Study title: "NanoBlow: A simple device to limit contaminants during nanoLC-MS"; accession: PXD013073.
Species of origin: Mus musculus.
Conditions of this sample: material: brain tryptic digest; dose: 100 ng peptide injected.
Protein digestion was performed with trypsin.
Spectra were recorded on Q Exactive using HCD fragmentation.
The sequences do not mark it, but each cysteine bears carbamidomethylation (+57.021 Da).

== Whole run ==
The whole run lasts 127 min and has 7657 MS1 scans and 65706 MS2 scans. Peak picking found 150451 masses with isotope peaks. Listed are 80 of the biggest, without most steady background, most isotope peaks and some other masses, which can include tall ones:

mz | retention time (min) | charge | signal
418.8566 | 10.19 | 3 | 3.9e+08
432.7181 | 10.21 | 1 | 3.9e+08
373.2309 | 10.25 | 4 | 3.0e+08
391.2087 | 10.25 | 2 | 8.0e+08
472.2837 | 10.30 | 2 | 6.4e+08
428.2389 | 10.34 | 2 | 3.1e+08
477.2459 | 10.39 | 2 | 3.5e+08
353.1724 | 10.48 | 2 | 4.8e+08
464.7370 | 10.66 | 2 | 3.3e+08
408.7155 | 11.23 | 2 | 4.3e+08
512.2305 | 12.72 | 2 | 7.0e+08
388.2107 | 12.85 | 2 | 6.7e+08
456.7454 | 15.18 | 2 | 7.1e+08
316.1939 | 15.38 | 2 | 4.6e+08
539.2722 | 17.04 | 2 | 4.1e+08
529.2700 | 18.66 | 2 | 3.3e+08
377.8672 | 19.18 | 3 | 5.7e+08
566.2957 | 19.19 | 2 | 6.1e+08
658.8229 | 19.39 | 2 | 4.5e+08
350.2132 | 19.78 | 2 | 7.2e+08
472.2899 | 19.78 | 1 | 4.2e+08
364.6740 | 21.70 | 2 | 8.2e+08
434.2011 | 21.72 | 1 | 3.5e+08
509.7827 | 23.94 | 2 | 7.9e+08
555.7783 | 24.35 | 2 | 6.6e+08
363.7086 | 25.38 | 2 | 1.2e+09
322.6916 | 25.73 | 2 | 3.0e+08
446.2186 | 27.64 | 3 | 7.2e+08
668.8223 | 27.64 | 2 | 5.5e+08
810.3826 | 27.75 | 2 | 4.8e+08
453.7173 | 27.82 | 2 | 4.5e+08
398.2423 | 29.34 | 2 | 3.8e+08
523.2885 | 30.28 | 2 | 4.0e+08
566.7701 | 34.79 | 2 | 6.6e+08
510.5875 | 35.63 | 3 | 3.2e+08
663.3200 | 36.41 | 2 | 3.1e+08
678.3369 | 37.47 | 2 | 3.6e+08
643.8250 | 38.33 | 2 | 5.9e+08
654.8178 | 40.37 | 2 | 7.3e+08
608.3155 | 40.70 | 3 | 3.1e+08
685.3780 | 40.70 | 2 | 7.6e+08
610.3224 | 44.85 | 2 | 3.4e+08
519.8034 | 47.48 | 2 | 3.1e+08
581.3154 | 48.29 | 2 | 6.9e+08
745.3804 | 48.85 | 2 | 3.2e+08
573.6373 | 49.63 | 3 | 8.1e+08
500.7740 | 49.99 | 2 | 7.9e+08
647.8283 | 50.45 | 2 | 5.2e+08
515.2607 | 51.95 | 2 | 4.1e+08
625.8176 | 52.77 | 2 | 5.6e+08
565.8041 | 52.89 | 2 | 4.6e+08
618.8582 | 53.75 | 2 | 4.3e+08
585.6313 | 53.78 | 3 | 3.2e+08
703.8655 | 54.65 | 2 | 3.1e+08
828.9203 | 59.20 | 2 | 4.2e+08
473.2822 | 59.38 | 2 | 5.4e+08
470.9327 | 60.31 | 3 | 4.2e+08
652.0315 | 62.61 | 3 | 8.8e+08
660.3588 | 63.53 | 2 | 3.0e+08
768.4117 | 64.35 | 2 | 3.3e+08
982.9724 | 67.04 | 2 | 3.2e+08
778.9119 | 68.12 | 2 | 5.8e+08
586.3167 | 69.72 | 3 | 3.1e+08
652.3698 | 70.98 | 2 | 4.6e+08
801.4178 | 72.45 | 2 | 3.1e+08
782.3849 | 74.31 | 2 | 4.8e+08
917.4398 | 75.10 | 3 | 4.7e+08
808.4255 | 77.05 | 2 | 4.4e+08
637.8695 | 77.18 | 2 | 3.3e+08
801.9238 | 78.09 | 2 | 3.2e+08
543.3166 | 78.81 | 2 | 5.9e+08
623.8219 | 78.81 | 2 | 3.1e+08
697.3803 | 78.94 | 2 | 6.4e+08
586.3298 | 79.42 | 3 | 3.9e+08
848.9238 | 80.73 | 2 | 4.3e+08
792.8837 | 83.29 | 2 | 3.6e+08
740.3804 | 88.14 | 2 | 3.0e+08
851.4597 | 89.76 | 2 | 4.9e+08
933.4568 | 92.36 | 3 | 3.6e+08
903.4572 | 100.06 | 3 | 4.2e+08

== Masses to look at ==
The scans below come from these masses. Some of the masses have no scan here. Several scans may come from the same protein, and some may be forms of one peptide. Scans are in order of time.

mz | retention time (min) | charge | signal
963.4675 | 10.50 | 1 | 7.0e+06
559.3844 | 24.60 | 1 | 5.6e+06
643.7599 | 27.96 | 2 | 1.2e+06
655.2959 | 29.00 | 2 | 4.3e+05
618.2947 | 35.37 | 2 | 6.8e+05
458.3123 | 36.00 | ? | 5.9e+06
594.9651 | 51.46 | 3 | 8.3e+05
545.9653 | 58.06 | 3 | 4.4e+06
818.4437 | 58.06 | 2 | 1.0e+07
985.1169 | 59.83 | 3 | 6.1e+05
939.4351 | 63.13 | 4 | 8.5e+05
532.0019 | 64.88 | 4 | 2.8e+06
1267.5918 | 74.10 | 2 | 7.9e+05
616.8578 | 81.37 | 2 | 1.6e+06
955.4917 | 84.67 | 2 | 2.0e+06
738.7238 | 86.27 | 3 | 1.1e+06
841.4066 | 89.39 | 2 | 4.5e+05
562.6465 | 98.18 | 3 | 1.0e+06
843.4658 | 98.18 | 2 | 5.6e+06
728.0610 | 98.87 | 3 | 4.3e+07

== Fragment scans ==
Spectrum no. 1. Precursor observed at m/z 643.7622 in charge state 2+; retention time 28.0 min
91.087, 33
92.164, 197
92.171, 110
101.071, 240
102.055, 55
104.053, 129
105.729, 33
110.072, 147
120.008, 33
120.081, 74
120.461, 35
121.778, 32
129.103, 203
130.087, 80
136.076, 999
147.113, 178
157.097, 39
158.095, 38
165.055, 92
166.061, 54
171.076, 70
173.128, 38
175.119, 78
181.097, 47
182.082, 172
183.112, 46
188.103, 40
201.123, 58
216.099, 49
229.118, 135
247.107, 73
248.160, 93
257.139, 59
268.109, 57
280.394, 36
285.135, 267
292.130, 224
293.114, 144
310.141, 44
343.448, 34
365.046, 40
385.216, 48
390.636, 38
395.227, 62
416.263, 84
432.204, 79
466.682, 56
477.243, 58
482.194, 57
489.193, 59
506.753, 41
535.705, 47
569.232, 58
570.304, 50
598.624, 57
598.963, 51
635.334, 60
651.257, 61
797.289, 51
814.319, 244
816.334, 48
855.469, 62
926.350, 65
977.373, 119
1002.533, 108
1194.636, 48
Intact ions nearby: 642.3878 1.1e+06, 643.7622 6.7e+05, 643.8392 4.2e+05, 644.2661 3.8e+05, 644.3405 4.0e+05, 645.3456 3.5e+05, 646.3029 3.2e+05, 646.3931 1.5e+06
Best hit: NTEHSMNYQY 99%
Protein: Interleukin enhancer-binding factor 3 (Ilf3, Q9Z1X4)
Marked peaks: {"Q immonium": 101.071, "E immonium": 102.055, "M immonium": 104.053, "H immonium": 110.072, "Y immonium": 136.076, "y1": 182.082, "a2": 188.103, "b2": 216.099, "y2-H2O": 292.130, "y2-NH3": 293.114, "y2": 310.141, "b4": 482.194, "b8^2": 489.193, "b5": 569.232, "b7-NH3": 797.289, "b7": 814.319, "b8": 977.373}

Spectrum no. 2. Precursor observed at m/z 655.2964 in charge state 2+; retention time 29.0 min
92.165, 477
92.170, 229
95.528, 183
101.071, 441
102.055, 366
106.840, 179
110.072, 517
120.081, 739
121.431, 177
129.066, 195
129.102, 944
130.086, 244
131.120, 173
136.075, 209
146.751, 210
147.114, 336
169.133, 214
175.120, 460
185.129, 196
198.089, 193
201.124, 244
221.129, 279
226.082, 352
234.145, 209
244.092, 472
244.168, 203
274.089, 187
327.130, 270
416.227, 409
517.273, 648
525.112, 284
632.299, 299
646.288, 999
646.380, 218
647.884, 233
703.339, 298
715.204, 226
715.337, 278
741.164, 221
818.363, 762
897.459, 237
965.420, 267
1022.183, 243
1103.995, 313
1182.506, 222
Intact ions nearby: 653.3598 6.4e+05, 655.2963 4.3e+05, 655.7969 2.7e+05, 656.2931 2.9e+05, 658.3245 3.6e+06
Best hit: QDTFDADTPGSR 90%
Protein: Voltage-dependent L-type calcium channel subunit beta-1 (Cacnb1, Q8R3Z5)
Marked peaks: {"a1": 101.071, "F immonium": 120.081, "y1": 175.120, "b2-H2O": 226.082, "b2": 244.092, "b3-H2O": 327.130, "y4": 416.227, "y5": 517.273, "y6": 632.299, "precursor-H2O^2": 646.288, "y7": 703.339, "y8": 818.363, "y9": 965.420}

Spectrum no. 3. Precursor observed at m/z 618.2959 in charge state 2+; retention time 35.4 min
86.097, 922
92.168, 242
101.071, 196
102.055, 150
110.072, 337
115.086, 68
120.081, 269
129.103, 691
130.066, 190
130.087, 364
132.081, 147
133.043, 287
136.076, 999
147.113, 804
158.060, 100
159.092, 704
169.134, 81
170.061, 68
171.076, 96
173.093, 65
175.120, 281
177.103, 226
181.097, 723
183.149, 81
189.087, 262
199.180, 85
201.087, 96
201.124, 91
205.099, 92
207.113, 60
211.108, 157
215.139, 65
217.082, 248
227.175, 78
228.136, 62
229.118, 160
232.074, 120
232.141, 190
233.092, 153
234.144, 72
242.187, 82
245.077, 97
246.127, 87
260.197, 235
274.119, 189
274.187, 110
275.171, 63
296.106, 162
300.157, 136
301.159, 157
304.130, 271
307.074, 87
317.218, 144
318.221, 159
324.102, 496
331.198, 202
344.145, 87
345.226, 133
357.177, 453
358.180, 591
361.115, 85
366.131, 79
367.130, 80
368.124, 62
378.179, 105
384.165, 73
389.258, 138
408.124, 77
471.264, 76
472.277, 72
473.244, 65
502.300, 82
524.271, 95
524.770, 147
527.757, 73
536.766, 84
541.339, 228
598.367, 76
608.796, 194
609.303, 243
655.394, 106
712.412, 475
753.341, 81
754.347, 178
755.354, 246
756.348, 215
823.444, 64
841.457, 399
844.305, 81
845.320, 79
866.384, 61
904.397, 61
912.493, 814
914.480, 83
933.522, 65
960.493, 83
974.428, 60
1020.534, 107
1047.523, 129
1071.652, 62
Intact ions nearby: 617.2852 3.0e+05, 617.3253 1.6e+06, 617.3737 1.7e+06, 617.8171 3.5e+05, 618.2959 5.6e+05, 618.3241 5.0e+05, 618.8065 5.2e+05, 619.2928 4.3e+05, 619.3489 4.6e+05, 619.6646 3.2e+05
Best hit: YCAEGGGPVLGR 99%
Protein: Voltage-dependent L-type calcium channel subunit beta-1 (Cacnb1, Q8R3Z5)
Marked peaks: {"L/I immonium": 86.097, "E immonium": 102.055, "C(cam) immonium": 133.043, "Y immonium": 136.076, "y1": 175.120, "y2": 232.141, "a2": 296.106, "b2": 324.102, "y3": 345.226, "y11-H2O^2": 527.757, "y11^2": 536.766, "y6": 598.367, "y7": 655.394, "y8": 712.412, "y9-H2O": 823.444, "y9": 841.457, "y10": 912.493}

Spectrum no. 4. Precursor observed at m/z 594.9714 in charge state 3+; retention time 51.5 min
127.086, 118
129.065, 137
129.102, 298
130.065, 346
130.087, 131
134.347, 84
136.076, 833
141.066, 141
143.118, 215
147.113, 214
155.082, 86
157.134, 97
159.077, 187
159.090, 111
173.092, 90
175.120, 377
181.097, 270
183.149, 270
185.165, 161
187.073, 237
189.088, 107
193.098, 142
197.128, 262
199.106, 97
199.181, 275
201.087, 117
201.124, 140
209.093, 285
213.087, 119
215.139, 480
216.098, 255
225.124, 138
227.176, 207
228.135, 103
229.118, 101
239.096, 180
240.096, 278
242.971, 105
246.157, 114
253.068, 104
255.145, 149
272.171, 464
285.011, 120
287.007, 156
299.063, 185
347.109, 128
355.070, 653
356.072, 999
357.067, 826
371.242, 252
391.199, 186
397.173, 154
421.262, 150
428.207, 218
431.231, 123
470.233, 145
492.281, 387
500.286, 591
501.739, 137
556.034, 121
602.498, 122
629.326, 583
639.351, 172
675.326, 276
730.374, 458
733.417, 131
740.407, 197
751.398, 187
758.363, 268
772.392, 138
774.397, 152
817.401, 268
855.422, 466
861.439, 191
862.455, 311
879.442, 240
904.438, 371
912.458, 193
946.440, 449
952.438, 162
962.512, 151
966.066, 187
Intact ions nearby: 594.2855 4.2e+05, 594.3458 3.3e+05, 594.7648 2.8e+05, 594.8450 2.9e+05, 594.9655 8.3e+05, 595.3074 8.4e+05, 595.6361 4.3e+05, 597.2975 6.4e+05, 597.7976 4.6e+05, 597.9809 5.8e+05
Best hit: GLLHGWSQSSTEEVPR 99%
Protein: Sorbin and SH3 domain-containing protein 2 (Sorbs2, Q3UTJ2)
Marked peaks: {"a2": 143.118, "W immonium": 159.090, "y1": 175.120, "y2-NH3": 255.145, "y2": 272.171, "y3": 371.242, "b4": 421.262, "y4": 500.286, "y5": 629.326, "y6": 730.374, "b7": 751.398, "y7": 817.401, "b8-H2O": 861.439, "b8": 879.442, "y8": 904.438}

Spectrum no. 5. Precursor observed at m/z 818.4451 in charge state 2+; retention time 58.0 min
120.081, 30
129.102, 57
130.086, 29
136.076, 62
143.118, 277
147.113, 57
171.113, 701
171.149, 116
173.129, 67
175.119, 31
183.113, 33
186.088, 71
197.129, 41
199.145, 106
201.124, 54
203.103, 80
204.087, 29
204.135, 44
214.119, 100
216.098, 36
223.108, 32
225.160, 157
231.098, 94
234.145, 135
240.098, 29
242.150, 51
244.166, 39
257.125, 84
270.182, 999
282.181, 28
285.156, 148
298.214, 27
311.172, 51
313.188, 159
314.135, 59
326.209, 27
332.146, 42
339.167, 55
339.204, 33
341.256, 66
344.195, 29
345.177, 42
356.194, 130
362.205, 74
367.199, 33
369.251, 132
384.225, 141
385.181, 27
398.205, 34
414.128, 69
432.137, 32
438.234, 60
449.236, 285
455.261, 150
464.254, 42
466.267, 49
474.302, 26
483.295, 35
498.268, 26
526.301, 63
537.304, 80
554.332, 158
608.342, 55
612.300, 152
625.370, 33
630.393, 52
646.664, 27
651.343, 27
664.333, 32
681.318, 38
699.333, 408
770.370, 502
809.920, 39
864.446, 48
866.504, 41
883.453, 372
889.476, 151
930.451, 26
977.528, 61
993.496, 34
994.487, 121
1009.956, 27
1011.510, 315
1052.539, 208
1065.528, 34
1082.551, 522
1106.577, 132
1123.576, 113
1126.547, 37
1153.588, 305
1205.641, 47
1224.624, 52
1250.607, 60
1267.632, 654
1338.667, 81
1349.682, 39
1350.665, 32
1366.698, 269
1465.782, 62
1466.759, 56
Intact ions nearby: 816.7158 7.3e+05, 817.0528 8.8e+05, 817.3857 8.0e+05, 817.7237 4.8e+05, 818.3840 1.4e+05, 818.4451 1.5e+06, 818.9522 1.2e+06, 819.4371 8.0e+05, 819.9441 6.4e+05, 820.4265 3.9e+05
Best hit: AVVVNAAQLASYSQSK 99%
Protein: Mitochondrial 2-oxoglutarate/malate carrier protein (Slc25a11, Q9CR62)
Marked peaks: {"y1-H2O": 129.102, "y1-NH3": 130.086, "Y immonium": 136.076, "a2": 143.118, "y1": 147.113, "b2": 171.113, "int(VV-CO)": 171.149, "int(NA)": 186.088, "int(VV)": 199.145, "int(VN)": 214.119, "int(SQ)": 216.098, "y2": 234.145, "int(QL)": 242.150, "int(NAA)": 257.125, "b3": 270.182, "int(VNA)": 285.156, "int(VVV)": 298.214, "int(VVN)": 313.188, "a4": 341.256, "y3-H2O": 344.195, "y3-NH3": 345.177, "int(VNAA)": 356.194, "y3": 362.205, "b4": 369.251, "int(VVNA)": 384.225, "int(NAAQ)": 385.181, "y4": 449.236, "b5-NH3": 466.267, "b5": 483.295, "b6-NH3": 537.304, "b6": 554.332, "b7-NH3": 608.342, "y5": 612.300, "b7": 625.370, "y6-H2O": 681.318, "y6": 699.333, "y7": 770.370, "precursor-NH3^2": 809.920, "b9": 866.504, "y8": 883.453, "y9-H2O": 993.496, "y9-NH3": 994.487, "y9": 1011.510, "y10-NH3": 1065.528, "y10": 1082.551, "y11": 1153.588, "y12-NH3": 1250.607, "y12": 1267.632, "y13-NH3": 1349.682, "y13": 1366.698}
Likely also present: DDNSVELTVAEGPYK [z=2] - b4 432.137, y4 464.254, y6 664.333, y8 864.446, y9 977.528, y10 1106.577, y11 1205.641

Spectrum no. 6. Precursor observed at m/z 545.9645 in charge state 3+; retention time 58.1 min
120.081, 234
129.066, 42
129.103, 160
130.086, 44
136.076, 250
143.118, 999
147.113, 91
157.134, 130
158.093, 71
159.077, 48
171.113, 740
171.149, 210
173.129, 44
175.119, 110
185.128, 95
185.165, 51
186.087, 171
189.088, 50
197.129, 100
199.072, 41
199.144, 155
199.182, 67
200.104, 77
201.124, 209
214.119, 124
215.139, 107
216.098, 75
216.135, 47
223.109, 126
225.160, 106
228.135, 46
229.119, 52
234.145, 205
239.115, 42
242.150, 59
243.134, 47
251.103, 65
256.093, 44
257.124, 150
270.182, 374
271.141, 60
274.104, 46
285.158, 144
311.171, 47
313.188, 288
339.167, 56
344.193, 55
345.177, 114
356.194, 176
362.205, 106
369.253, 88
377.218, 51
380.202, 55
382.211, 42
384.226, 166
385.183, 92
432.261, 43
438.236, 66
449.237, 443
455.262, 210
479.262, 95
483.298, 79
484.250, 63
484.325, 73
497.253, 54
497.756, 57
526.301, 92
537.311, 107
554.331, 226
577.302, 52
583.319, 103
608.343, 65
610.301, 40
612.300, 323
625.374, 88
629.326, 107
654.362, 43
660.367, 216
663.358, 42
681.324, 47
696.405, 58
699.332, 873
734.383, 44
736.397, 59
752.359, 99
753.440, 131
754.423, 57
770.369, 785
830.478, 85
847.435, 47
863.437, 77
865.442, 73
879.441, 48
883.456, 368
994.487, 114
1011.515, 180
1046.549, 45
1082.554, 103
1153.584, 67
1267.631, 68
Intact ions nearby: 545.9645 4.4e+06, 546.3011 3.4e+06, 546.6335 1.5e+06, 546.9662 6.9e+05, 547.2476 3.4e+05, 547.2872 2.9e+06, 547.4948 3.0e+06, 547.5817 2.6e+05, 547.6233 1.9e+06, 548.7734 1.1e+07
Same neutral mass as scan 5, in a different charge state and at about the same time. Recurring here: scan 5's y5, y6, y7, y8, y9, y10, y11 and y12.
Best hit: AVVVNAAQLASYSQSK 99%
Protein: Mitochondrial 2-oxoglutarate/malate carrier protein (Slc25a11, Q9CR62)
Marked peaks: {"y1-H2O": 129.103, "y1-NH3": 130.086, "Y immonium": 136.076, "a2": 143.118, "y1": 147.113, "int(LA-CO)": 157.134, "int(NA-CO)": 158.093, "int(AS)": 159.077, "b2": 171.113, "int(VV-CO)": 171.149, "int(LA)": 185.128, "int(NA)": 186.087, "int(VV)": 199.144, "int(AQ)": 200.104, "int(VN)": 214.119, "int(SQ)": 216.098, "y2-H2O": 216.135, "int(SY-CO)": 223.109, "y2": 234.145, "int(QL)": 242.150, "int(SY)": 251.103, "int(NAA)": 257.124, "b3": 270.182, "int(AAQ)": 271.141, "int(VNA)": 285.158, "int(VVN)": 313.188, "y3-H2O": 344.193, "y3-NH3": 345.177, "int(VNAA)": 356.194, "y3": 362.205, "b4": 369.253, "int(VVNA)": 384.226, "int(NAAQ)": 385.183, "y4": 449.237, "b5": 483.298, "y9-H2O^2": 497.253, "y9-H2O^2 isotope": 497.756, "b6-NH3": 537.311, "b6": 554.331, "y11^2": 577.302, "b7-NH3": 608.343, "y5": 612.300, "b7": 625.374, "y6-H2O": 681.324, "y6": 699.332, "b8-NH3": 736.397, "y7-H2O": 752.359, "y7": 770.369, "y8-H2O": 865.442, "y8": 883.456, "y9-NH3": 994.487, "y9": 1011.515, "y10": 1082.554, "y11": 1153.584, "y12": 1267.631}

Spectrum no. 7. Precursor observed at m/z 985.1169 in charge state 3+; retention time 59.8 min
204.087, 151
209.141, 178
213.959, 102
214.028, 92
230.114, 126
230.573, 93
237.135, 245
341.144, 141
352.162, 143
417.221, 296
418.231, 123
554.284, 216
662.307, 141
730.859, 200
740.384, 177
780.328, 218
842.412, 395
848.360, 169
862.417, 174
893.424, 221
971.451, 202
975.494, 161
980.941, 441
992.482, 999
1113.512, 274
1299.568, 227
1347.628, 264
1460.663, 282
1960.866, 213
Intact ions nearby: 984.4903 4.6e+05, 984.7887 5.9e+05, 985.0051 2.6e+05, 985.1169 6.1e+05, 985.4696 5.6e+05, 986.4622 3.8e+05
Best hit: not identified

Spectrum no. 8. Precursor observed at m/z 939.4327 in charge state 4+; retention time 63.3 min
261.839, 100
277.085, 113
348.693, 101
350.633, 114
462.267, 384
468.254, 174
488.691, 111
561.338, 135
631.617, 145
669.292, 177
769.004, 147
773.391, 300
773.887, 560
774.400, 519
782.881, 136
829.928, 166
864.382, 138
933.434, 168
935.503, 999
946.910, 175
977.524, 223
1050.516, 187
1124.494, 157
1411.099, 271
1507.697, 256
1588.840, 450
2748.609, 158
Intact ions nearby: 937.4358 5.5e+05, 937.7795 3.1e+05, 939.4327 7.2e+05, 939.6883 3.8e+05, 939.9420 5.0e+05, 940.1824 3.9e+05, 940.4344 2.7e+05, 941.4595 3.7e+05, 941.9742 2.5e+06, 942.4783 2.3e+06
Best hit: HGGYQPSDEHKTDLN[+0.9840]PDNLQGGDDLDPNYVLSSR 35%; HGGYQPSDEHKTDLNPDN[+0.9840]LQGGDDLDPNYVLSSR 5%; HGGYQ[+0.9840]PSDEHKTDLNPDNLQGGDDLDPNYVLSSR 5%
Protein: Creatine kinase B-type (Ckb, Q04447), if the peptide is right
Marked peaks (best match): {"y4": 462.267, "y8^2": 468.254, "y5": 561.338, "b17^3": 631.617, "b12^2": 669.292, "b21^3": 769.004, "y8": 935.503, "b17^2": 946.910, "y9": 1050.516, "b20^2": 1124.494, "y14": 1507.697}

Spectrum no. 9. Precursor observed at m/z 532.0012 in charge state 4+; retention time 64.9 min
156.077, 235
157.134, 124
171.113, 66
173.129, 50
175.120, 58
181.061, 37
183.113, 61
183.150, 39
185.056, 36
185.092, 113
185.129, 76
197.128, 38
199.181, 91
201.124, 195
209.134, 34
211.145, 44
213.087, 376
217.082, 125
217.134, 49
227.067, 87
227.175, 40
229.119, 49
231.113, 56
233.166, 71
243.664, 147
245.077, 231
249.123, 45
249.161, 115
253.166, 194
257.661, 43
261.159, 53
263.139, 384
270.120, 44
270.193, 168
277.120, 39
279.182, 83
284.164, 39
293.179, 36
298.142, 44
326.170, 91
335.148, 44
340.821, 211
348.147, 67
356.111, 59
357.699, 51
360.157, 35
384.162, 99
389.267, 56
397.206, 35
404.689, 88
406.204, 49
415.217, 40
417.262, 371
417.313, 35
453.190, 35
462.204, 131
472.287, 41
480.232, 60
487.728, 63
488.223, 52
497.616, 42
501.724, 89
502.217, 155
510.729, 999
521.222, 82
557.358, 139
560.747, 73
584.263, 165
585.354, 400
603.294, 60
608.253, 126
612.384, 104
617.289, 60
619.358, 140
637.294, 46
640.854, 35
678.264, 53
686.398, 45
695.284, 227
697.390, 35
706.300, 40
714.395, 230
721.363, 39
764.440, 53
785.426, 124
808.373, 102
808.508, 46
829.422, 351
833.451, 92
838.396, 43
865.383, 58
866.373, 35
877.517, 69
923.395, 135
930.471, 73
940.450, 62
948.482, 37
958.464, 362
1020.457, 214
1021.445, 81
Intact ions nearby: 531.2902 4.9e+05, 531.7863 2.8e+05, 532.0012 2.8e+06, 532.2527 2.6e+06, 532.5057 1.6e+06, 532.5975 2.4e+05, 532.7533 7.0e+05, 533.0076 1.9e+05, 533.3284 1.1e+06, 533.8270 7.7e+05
Best hit: LRFPAEDEFPDLSSHNNH 99%
Protein: Creatine kinase B-type (Ckb, Q04447)
Marked peaks: {"y1": 156.077, "int(LS-CO)": 173.129, "int(LS-H2O)": 183.113, "int(PD-CO)": 185.092, "int(LS)": 201.124, "b3^2": 209.134, "int(PD)": 213.087, "int(ED-CO)": 217.082, "int(ED-H2O)": 227.067, "int(DL)": 229.119, "int(ED)": 245.077, "int(EF-CO)": 249.123, "b2-NH3": 253.166, "b4^2": 257.661, "y2": 270.120, "b2": 270.193, "int(EF)": 277.120, "b5^2": 293.179, "int(PAE)": 298.142, "int(PDL)": 326.170, "y9^3": 340.821, "y6^2": 348.147, "b6^2": 357.699, "int(FPD)": 360.157, "y3": 384.162, "a3": 389.267, "y7^2": 404.689, "b7-H2O^2": 406.204, "b7^2": 415.217, "b3": 417.262, "y8^2": 462.204, "y9-H2O^2": 501.724, "y9-NH3^2": 502.217, "y9^2": 510.729, "y4": 521.222, "a5": 557.358, "y10^2": 584.263, "b5": 585.354, "y5": 608.253, "int(PDLSSH)": 637.294, "y6-NH3": 678.264, "a6": 686.398, "y6": 695.284, "y12^2": 706.300, "b6": 714.395, "y7": 808.373, "b7": 829.422, "y8": 923.395, "a8": 930.471, "b8-H2O": 940.450, "b8": 958.464, "y9": 1020.457}

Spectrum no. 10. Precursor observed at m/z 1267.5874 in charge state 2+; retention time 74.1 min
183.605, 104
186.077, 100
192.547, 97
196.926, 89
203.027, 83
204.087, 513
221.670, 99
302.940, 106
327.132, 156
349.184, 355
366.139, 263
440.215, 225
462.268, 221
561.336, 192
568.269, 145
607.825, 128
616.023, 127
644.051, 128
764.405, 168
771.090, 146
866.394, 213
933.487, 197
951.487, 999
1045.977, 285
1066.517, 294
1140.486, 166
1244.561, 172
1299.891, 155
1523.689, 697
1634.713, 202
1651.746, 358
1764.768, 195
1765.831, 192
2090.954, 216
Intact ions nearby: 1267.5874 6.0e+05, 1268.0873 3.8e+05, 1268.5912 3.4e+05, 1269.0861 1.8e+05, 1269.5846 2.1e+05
Best hit: TDLNPDNLQGGDDLDP[+15.9949]NYVLSSR 40%
Protein: Creatine kinase B-type (Ckb, Q04447), if the peptide is right
Marked peaks: {"int(NPD)": 327.132, "y3": 349.184, "int(DLNP)": 440.215, "y4": 462.268, "y5": 561.336, "int(PDNLQ)": 568.269, "b8-NH3": 866.394, "y8-H2O": 933.487, "y8": 951.487, "y19^2": 1045.977, "y9": 1066.517, "y14": 1523.689, "y15-NH3": 1634.713, "y15": 1651.746, "y19": 2090.954}

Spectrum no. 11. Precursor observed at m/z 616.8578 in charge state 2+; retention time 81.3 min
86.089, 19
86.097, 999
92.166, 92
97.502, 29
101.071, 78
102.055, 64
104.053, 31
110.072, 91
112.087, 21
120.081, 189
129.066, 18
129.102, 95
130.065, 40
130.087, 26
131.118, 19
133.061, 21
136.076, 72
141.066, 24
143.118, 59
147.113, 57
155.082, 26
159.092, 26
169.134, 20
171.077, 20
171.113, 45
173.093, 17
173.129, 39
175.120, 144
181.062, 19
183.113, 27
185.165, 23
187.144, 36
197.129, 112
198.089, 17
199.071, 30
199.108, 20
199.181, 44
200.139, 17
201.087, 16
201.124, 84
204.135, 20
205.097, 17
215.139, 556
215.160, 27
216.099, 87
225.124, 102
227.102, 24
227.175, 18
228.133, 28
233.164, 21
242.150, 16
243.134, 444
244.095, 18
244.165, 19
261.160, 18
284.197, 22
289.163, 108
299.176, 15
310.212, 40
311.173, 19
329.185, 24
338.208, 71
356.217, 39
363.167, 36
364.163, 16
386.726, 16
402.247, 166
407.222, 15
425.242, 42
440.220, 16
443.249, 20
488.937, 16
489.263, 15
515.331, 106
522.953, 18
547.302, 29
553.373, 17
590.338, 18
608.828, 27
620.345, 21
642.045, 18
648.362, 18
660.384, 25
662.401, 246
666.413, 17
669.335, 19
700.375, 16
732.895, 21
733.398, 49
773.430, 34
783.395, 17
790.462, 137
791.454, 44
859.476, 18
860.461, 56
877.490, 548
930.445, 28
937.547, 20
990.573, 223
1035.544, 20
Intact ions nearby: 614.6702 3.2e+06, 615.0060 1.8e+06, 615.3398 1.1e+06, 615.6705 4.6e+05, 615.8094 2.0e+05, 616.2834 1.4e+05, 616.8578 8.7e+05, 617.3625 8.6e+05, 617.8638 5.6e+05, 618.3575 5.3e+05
Best hit: ELISQFLLNR 99%
Protein: Alpha-1-antitrypsin 1-4 (Serpina1d, Q00897)
Marked peaks: {"L/I immonium": 86.097, "Q immonium": 101.071, "a1": 102.055, "R-NH3 immonium": 112.087, "F immonium": 120.081, "int(IS-CO)": 173.129, "y1": 175.120, "int(IS-H2O)": 183.113, "int(SQ-H2O)": 198.089, "int(LI-CO)": 199.181, "int(LN-CO)": 200.139, "int(IS)": 201.124, "a2": 215.139, "int(SQ)": 216.099, "b2-H2O": 225.124, "int(LI)": 227.175, "int(LN)": 228.133, "int(FL-CO)": 233.164, "b2": 243.134, "int(FL)": 261.160, "y2": 289.163, "int(ISQ-H2O)": 311.173, "int(ISQ)": 329.185, "b3-H2O": 338.208, "b3": 356.217, "int(SQF)": 363.167, "y3": 402.247, "b4-H2O": 425.242, "b4": 443.249, "y4": 515.331, "y5": 662.401, "b6-H2O": 700.375, "y6-NH3": 773.430, "y6": 790.462, "y7-H2O": 859.476, "y7-NH3": 860.461, "y7": 877.490, "y8": 990.573}

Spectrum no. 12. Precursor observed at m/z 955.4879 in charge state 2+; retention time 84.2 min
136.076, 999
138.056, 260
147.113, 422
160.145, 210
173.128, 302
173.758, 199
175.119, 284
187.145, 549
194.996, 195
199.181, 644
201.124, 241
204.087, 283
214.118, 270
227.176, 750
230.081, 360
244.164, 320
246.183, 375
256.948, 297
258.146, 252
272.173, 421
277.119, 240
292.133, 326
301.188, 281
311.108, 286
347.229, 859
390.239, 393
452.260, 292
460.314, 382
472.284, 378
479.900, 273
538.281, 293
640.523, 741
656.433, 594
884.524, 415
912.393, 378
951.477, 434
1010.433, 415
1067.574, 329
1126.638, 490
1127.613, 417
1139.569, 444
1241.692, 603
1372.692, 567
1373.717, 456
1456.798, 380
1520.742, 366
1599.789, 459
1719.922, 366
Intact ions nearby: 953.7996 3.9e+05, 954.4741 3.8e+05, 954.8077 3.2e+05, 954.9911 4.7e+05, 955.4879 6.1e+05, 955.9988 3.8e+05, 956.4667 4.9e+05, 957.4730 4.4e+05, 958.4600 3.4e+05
Best hit: ILYM[+15.9949]MDEINNPVLTVK selected as M+1 70%
Protein: Cytochrome c oxidase subunit 2 (Mtco2, P00405), if the peptide is right
Marked peaks: {"Y immonium": 136.076, "y1": 147.113, "int(TV-CO)": 173.128, "a2": 199.181, "int(TV)": 201.124, "b2": 227.176, "y2": 246.183, "int(YM[+15.9949])": 311.108, "y3": 347.229, "b3": 390.239, "y4": 460.314, "y6": 656.433, "y8": 884.524, "b7": 912.393, "y10": 1126.638, "y11": 1241.692, "y12": 1372.692}

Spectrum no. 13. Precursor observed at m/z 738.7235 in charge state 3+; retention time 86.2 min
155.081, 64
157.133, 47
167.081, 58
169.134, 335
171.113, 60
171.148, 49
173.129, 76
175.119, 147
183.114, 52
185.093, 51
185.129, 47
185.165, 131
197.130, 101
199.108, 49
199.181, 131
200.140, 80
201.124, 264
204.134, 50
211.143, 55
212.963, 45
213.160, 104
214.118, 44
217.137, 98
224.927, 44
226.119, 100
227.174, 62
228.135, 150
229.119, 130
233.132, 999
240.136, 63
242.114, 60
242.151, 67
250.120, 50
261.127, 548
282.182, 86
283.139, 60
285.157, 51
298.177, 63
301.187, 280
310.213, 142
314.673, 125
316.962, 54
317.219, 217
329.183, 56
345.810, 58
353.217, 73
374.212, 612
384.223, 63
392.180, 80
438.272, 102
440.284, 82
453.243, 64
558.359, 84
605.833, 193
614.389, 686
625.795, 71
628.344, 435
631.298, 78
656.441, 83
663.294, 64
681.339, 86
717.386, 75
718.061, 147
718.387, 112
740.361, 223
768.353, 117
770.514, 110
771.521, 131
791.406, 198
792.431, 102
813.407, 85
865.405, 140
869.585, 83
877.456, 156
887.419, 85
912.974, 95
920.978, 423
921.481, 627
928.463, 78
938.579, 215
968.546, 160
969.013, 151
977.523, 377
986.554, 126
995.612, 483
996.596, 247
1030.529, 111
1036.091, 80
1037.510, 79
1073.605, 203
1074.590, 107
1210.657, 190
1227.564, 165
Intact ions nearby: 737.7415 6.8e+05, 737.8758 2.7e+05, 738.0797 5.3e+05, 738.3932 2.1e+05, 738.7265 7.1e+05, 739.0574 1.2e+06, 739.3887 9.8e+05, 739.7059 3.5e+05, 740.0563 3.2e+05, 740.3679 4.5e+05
Best hit: M[+15.9949]LISSEDVLHSW[+15.9949]AVPSLGLK 40%
Protein: Cytochrome c oxidase subunit 2 (Mtco2, P00405), if the peptide is right
Marked peaks: {"b2-CH4SO": 197.130, "a2": 233.132, "b2": 261.127, "int(PSL)": 298.177, "b3-CH4SO": 310.213, "y3": 317.219, "b3": 374.212, "y11^2": 605.833, "y6": 614.389, "precursor-CH4SO^3": 717.386, "y16^2": 877.456, "y17^2": 920.978, "y17^2 isotope": 921.481, "y18-NH3^2": 969.013, "y18^2": 977.523, "y10": 1073.605, "y11": 1210.657}

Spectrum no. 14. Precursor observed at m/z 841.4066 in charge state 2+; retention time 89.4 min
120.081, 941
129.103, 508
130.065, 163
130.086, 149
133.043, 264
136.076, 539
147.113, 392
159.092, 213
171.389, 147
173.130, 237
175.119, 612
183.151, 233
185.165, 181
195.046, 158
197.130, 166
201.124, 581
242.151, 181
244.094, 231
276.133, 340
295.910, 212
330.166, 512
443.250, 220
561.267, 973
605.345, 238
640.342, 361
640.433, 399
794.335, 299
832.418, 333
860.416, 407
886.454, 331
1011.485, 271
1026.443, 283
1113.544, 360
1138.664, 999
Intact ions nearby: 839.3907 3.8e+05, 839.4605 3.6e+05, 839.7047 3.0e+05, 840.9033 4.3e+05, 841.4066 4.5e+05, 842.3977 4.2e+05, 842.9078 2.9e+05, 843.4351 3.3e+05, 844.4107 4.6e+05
Best hit: unknown

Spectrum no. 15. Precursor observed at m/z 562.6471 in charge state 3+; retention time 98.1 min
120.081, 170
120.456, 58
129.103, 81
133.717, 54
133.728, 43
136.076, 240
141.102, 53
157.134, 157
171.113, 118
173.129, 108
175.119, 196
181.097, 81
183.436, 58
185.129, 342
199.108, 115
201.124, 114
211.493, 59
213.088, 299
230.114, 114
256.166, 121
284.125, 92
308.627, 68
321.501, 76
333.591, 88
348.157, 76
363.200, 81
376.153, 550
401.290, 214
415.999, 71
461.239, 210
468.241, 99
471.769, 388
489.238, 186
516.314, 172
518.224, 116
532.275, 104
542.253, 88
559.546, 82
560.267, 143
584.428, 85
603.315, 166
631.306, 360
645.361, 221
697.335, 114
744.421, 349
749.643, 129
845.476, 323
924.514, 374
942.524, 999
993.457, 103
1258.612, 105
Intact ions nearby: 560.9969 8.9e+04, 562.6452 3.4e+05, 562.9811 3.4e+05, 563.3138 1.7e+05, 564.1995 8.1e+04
Best hit: IAAPDYIPTVEDILR 99%
Protein: Guanine nucleotide-binding protein G(z) subunit alpha (Gnaz, O70443)
Marked peaks: {"Y immonium": 136.076, "a2": 157.134, "int(PT-CO)": 171.113, "int(TV-CO)": 173.129, "y1": 175.119, "int(PT-H2O)": 181.097, "b2": 185.129, "int(PT)": 199.108, "int(TV)": 201.124, "int(PD)": 213.088, "b3": 256.166, "int(APD)": 284.125, "int(PDY)": 376.153, "y3": 401.290, "b5": 468.241, "y8^2": 471.769, "int(PDYI)": 489.238, "y4": 516.314, "a6": 603.315, "b6": 631.306, "y5": 645.361, "y6": 744.421, "y7": 845.476, "y8-H2O": 924.514, "y8": 942.524}

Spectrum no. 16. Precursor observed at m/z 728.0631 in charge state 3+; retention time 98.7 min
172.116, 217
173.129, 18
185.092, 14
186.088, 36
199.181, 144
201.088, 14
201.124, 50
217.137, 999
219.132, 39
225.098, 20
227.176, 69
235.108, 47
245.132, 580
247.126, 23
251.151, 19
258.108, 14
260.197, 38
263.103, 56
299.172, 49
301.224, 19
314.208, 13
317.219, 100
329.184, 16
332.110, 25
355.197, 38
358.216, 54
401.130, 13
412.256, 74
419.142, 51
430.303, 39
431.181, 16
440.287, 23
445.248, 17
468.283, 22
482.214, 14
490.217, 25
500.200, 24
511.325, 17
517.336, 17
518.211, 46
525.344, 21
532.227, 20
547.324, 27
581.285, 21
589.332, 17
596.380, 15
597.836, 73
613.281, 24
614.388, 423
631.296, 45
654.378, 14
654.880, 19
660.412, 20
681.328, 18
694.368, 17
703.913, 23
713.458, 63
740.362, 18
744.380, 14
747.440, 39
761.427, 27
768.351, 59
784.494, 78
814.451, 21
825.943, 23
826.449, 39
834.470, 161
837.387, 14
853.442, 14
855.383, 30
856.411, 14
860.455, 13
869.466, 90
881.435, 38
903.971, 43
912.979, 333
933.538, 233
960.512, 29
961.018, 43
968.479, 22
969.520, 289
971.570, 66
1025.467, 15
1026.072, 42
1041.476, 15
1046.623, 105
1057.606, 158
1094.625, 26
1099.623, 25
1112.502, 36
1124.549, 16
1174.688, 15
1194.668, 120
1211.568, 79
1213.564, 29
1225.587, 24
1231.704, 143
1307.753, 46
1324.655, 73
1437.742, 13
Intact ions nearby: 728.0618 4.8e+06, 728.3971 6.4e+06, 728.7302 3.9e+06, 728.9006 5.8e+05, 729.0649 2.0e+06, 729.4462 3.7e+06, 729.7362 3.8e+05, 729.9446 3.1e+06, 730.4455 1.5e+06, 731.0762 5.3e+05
Best hit: MLISSEDVLHSWAVPSLGLK 99%
Protein: Cytochrome c oxidase subunit 2 (Mtco2, P00405)
Marked peaks: {"int(IS-CO)": 173.129, "int(PS)": 185.092, "int(LI-CO)": 199.181, "int(IS)": 201.124, "a2": 217.137, "int(HS)": 225.098, "int(LI)": 227.176, "b2": 245.132, "int(LH)": 251.151, "y2": 260.197, "int(LIS)": 314.208, "y3": 317.219, "int(SED)": 332.110, "int(AVPS)": 355.197, "b3": 358.216, "int(SSED)": 419.142, "y4": 430.303, "int(SEDV)": 431.181, "b4": 445.248, "int(PSLGL)": 468.283, "int(HSWA)": 482.214, "y5": 517.336, "y6-H2O": 596.380, "y11^2": 597.836, "y6": 614.388, "y12^2": 654.378, "y12^2 isotope": 654.880, "y13^2": 703.913, "y7": 713.458, "y14^2": 761.427, "y8": 784.494, "y15^2": 825.943, "y15^2 isotope": 826.449, "y16-H2O^2": 860.455, "y16^2": 869.466, "y17-H2O^2": 903.971, "y17^2": 912.979, "y18-H2O^2": 960.512, "y18-H2O^2 isotope": 961.018, "y18^2": 969.520, "y19^2": 1026.072, "y10": 1057.606, "y11": 1194.668, "y12": 1307.753}

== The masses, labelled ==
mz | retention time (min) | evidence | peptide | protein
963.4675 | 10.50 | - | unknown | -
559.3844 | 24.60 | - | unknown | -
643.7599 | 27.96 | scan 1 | NTEHSMNYQY | Ilf3
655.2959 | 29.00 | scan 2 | QDTFDADTPGSR | Cacnb1
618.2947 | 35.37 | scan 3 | YCAEGGGPVLGR | Cacnb1
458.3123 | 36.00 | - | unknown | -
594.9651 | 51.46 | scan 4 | GLLHGWSQSSTEEVPR | Sorbs2
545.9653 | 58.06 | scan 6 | AVVVNAAQLASYSQSK | Slc25a11
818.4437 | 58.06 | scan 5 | AVVVNAAQLASYSQSK | Slc25a11
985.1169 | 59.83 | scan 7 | unknown | -
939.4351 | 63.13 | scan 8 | HGGYQPSDEHKTDLN[+0.9840]PDNLQGGDDLDPNYVLSSR (only a guess) | Ckb, if the peptide is right
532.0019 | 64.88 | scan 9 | LRFPAEDEFPDLSSHNNH | Ckb
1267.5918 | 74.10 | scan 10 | TDLNPDNLQGGDDLDP[+15.9949]NYVLSSR (only a guess) | Ckb, if the peptide is right
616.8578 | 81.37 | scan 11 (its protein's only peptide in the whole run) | ELISQFLLNR | Serpina1d (rests on one peptide)
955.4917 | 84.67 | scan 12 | ILYM[+15.9949]MDEINNPVLTVK selected as M+1 (uncertain) | Mtco2, if the peptide is right
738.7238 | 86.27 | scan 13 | M[+15.9949]LISSEDVLHSW[+15.9949]AVPSLGLK (only a guess) | Mtco2, if the peptide is right
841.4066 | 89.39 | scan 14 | unknown | -
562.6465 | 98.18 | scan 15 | IAAPDYIPTVEDILR | Gnaz
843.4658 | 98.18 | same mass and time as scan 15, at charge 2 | IAAPDYIPTVEDILR | Gnaz
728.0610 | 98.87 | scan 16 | MLISSEDVLHSWAVPSLGLK | Mtco2

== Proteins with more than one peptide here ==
- Scans 2 and 3: 2 peptides of Voltage-dependent L-type calcium channel subunit beta-1 (Cacnb1, Q8R3Z5). These scans cover residues 497-508 and 571-582 of its 597 residues.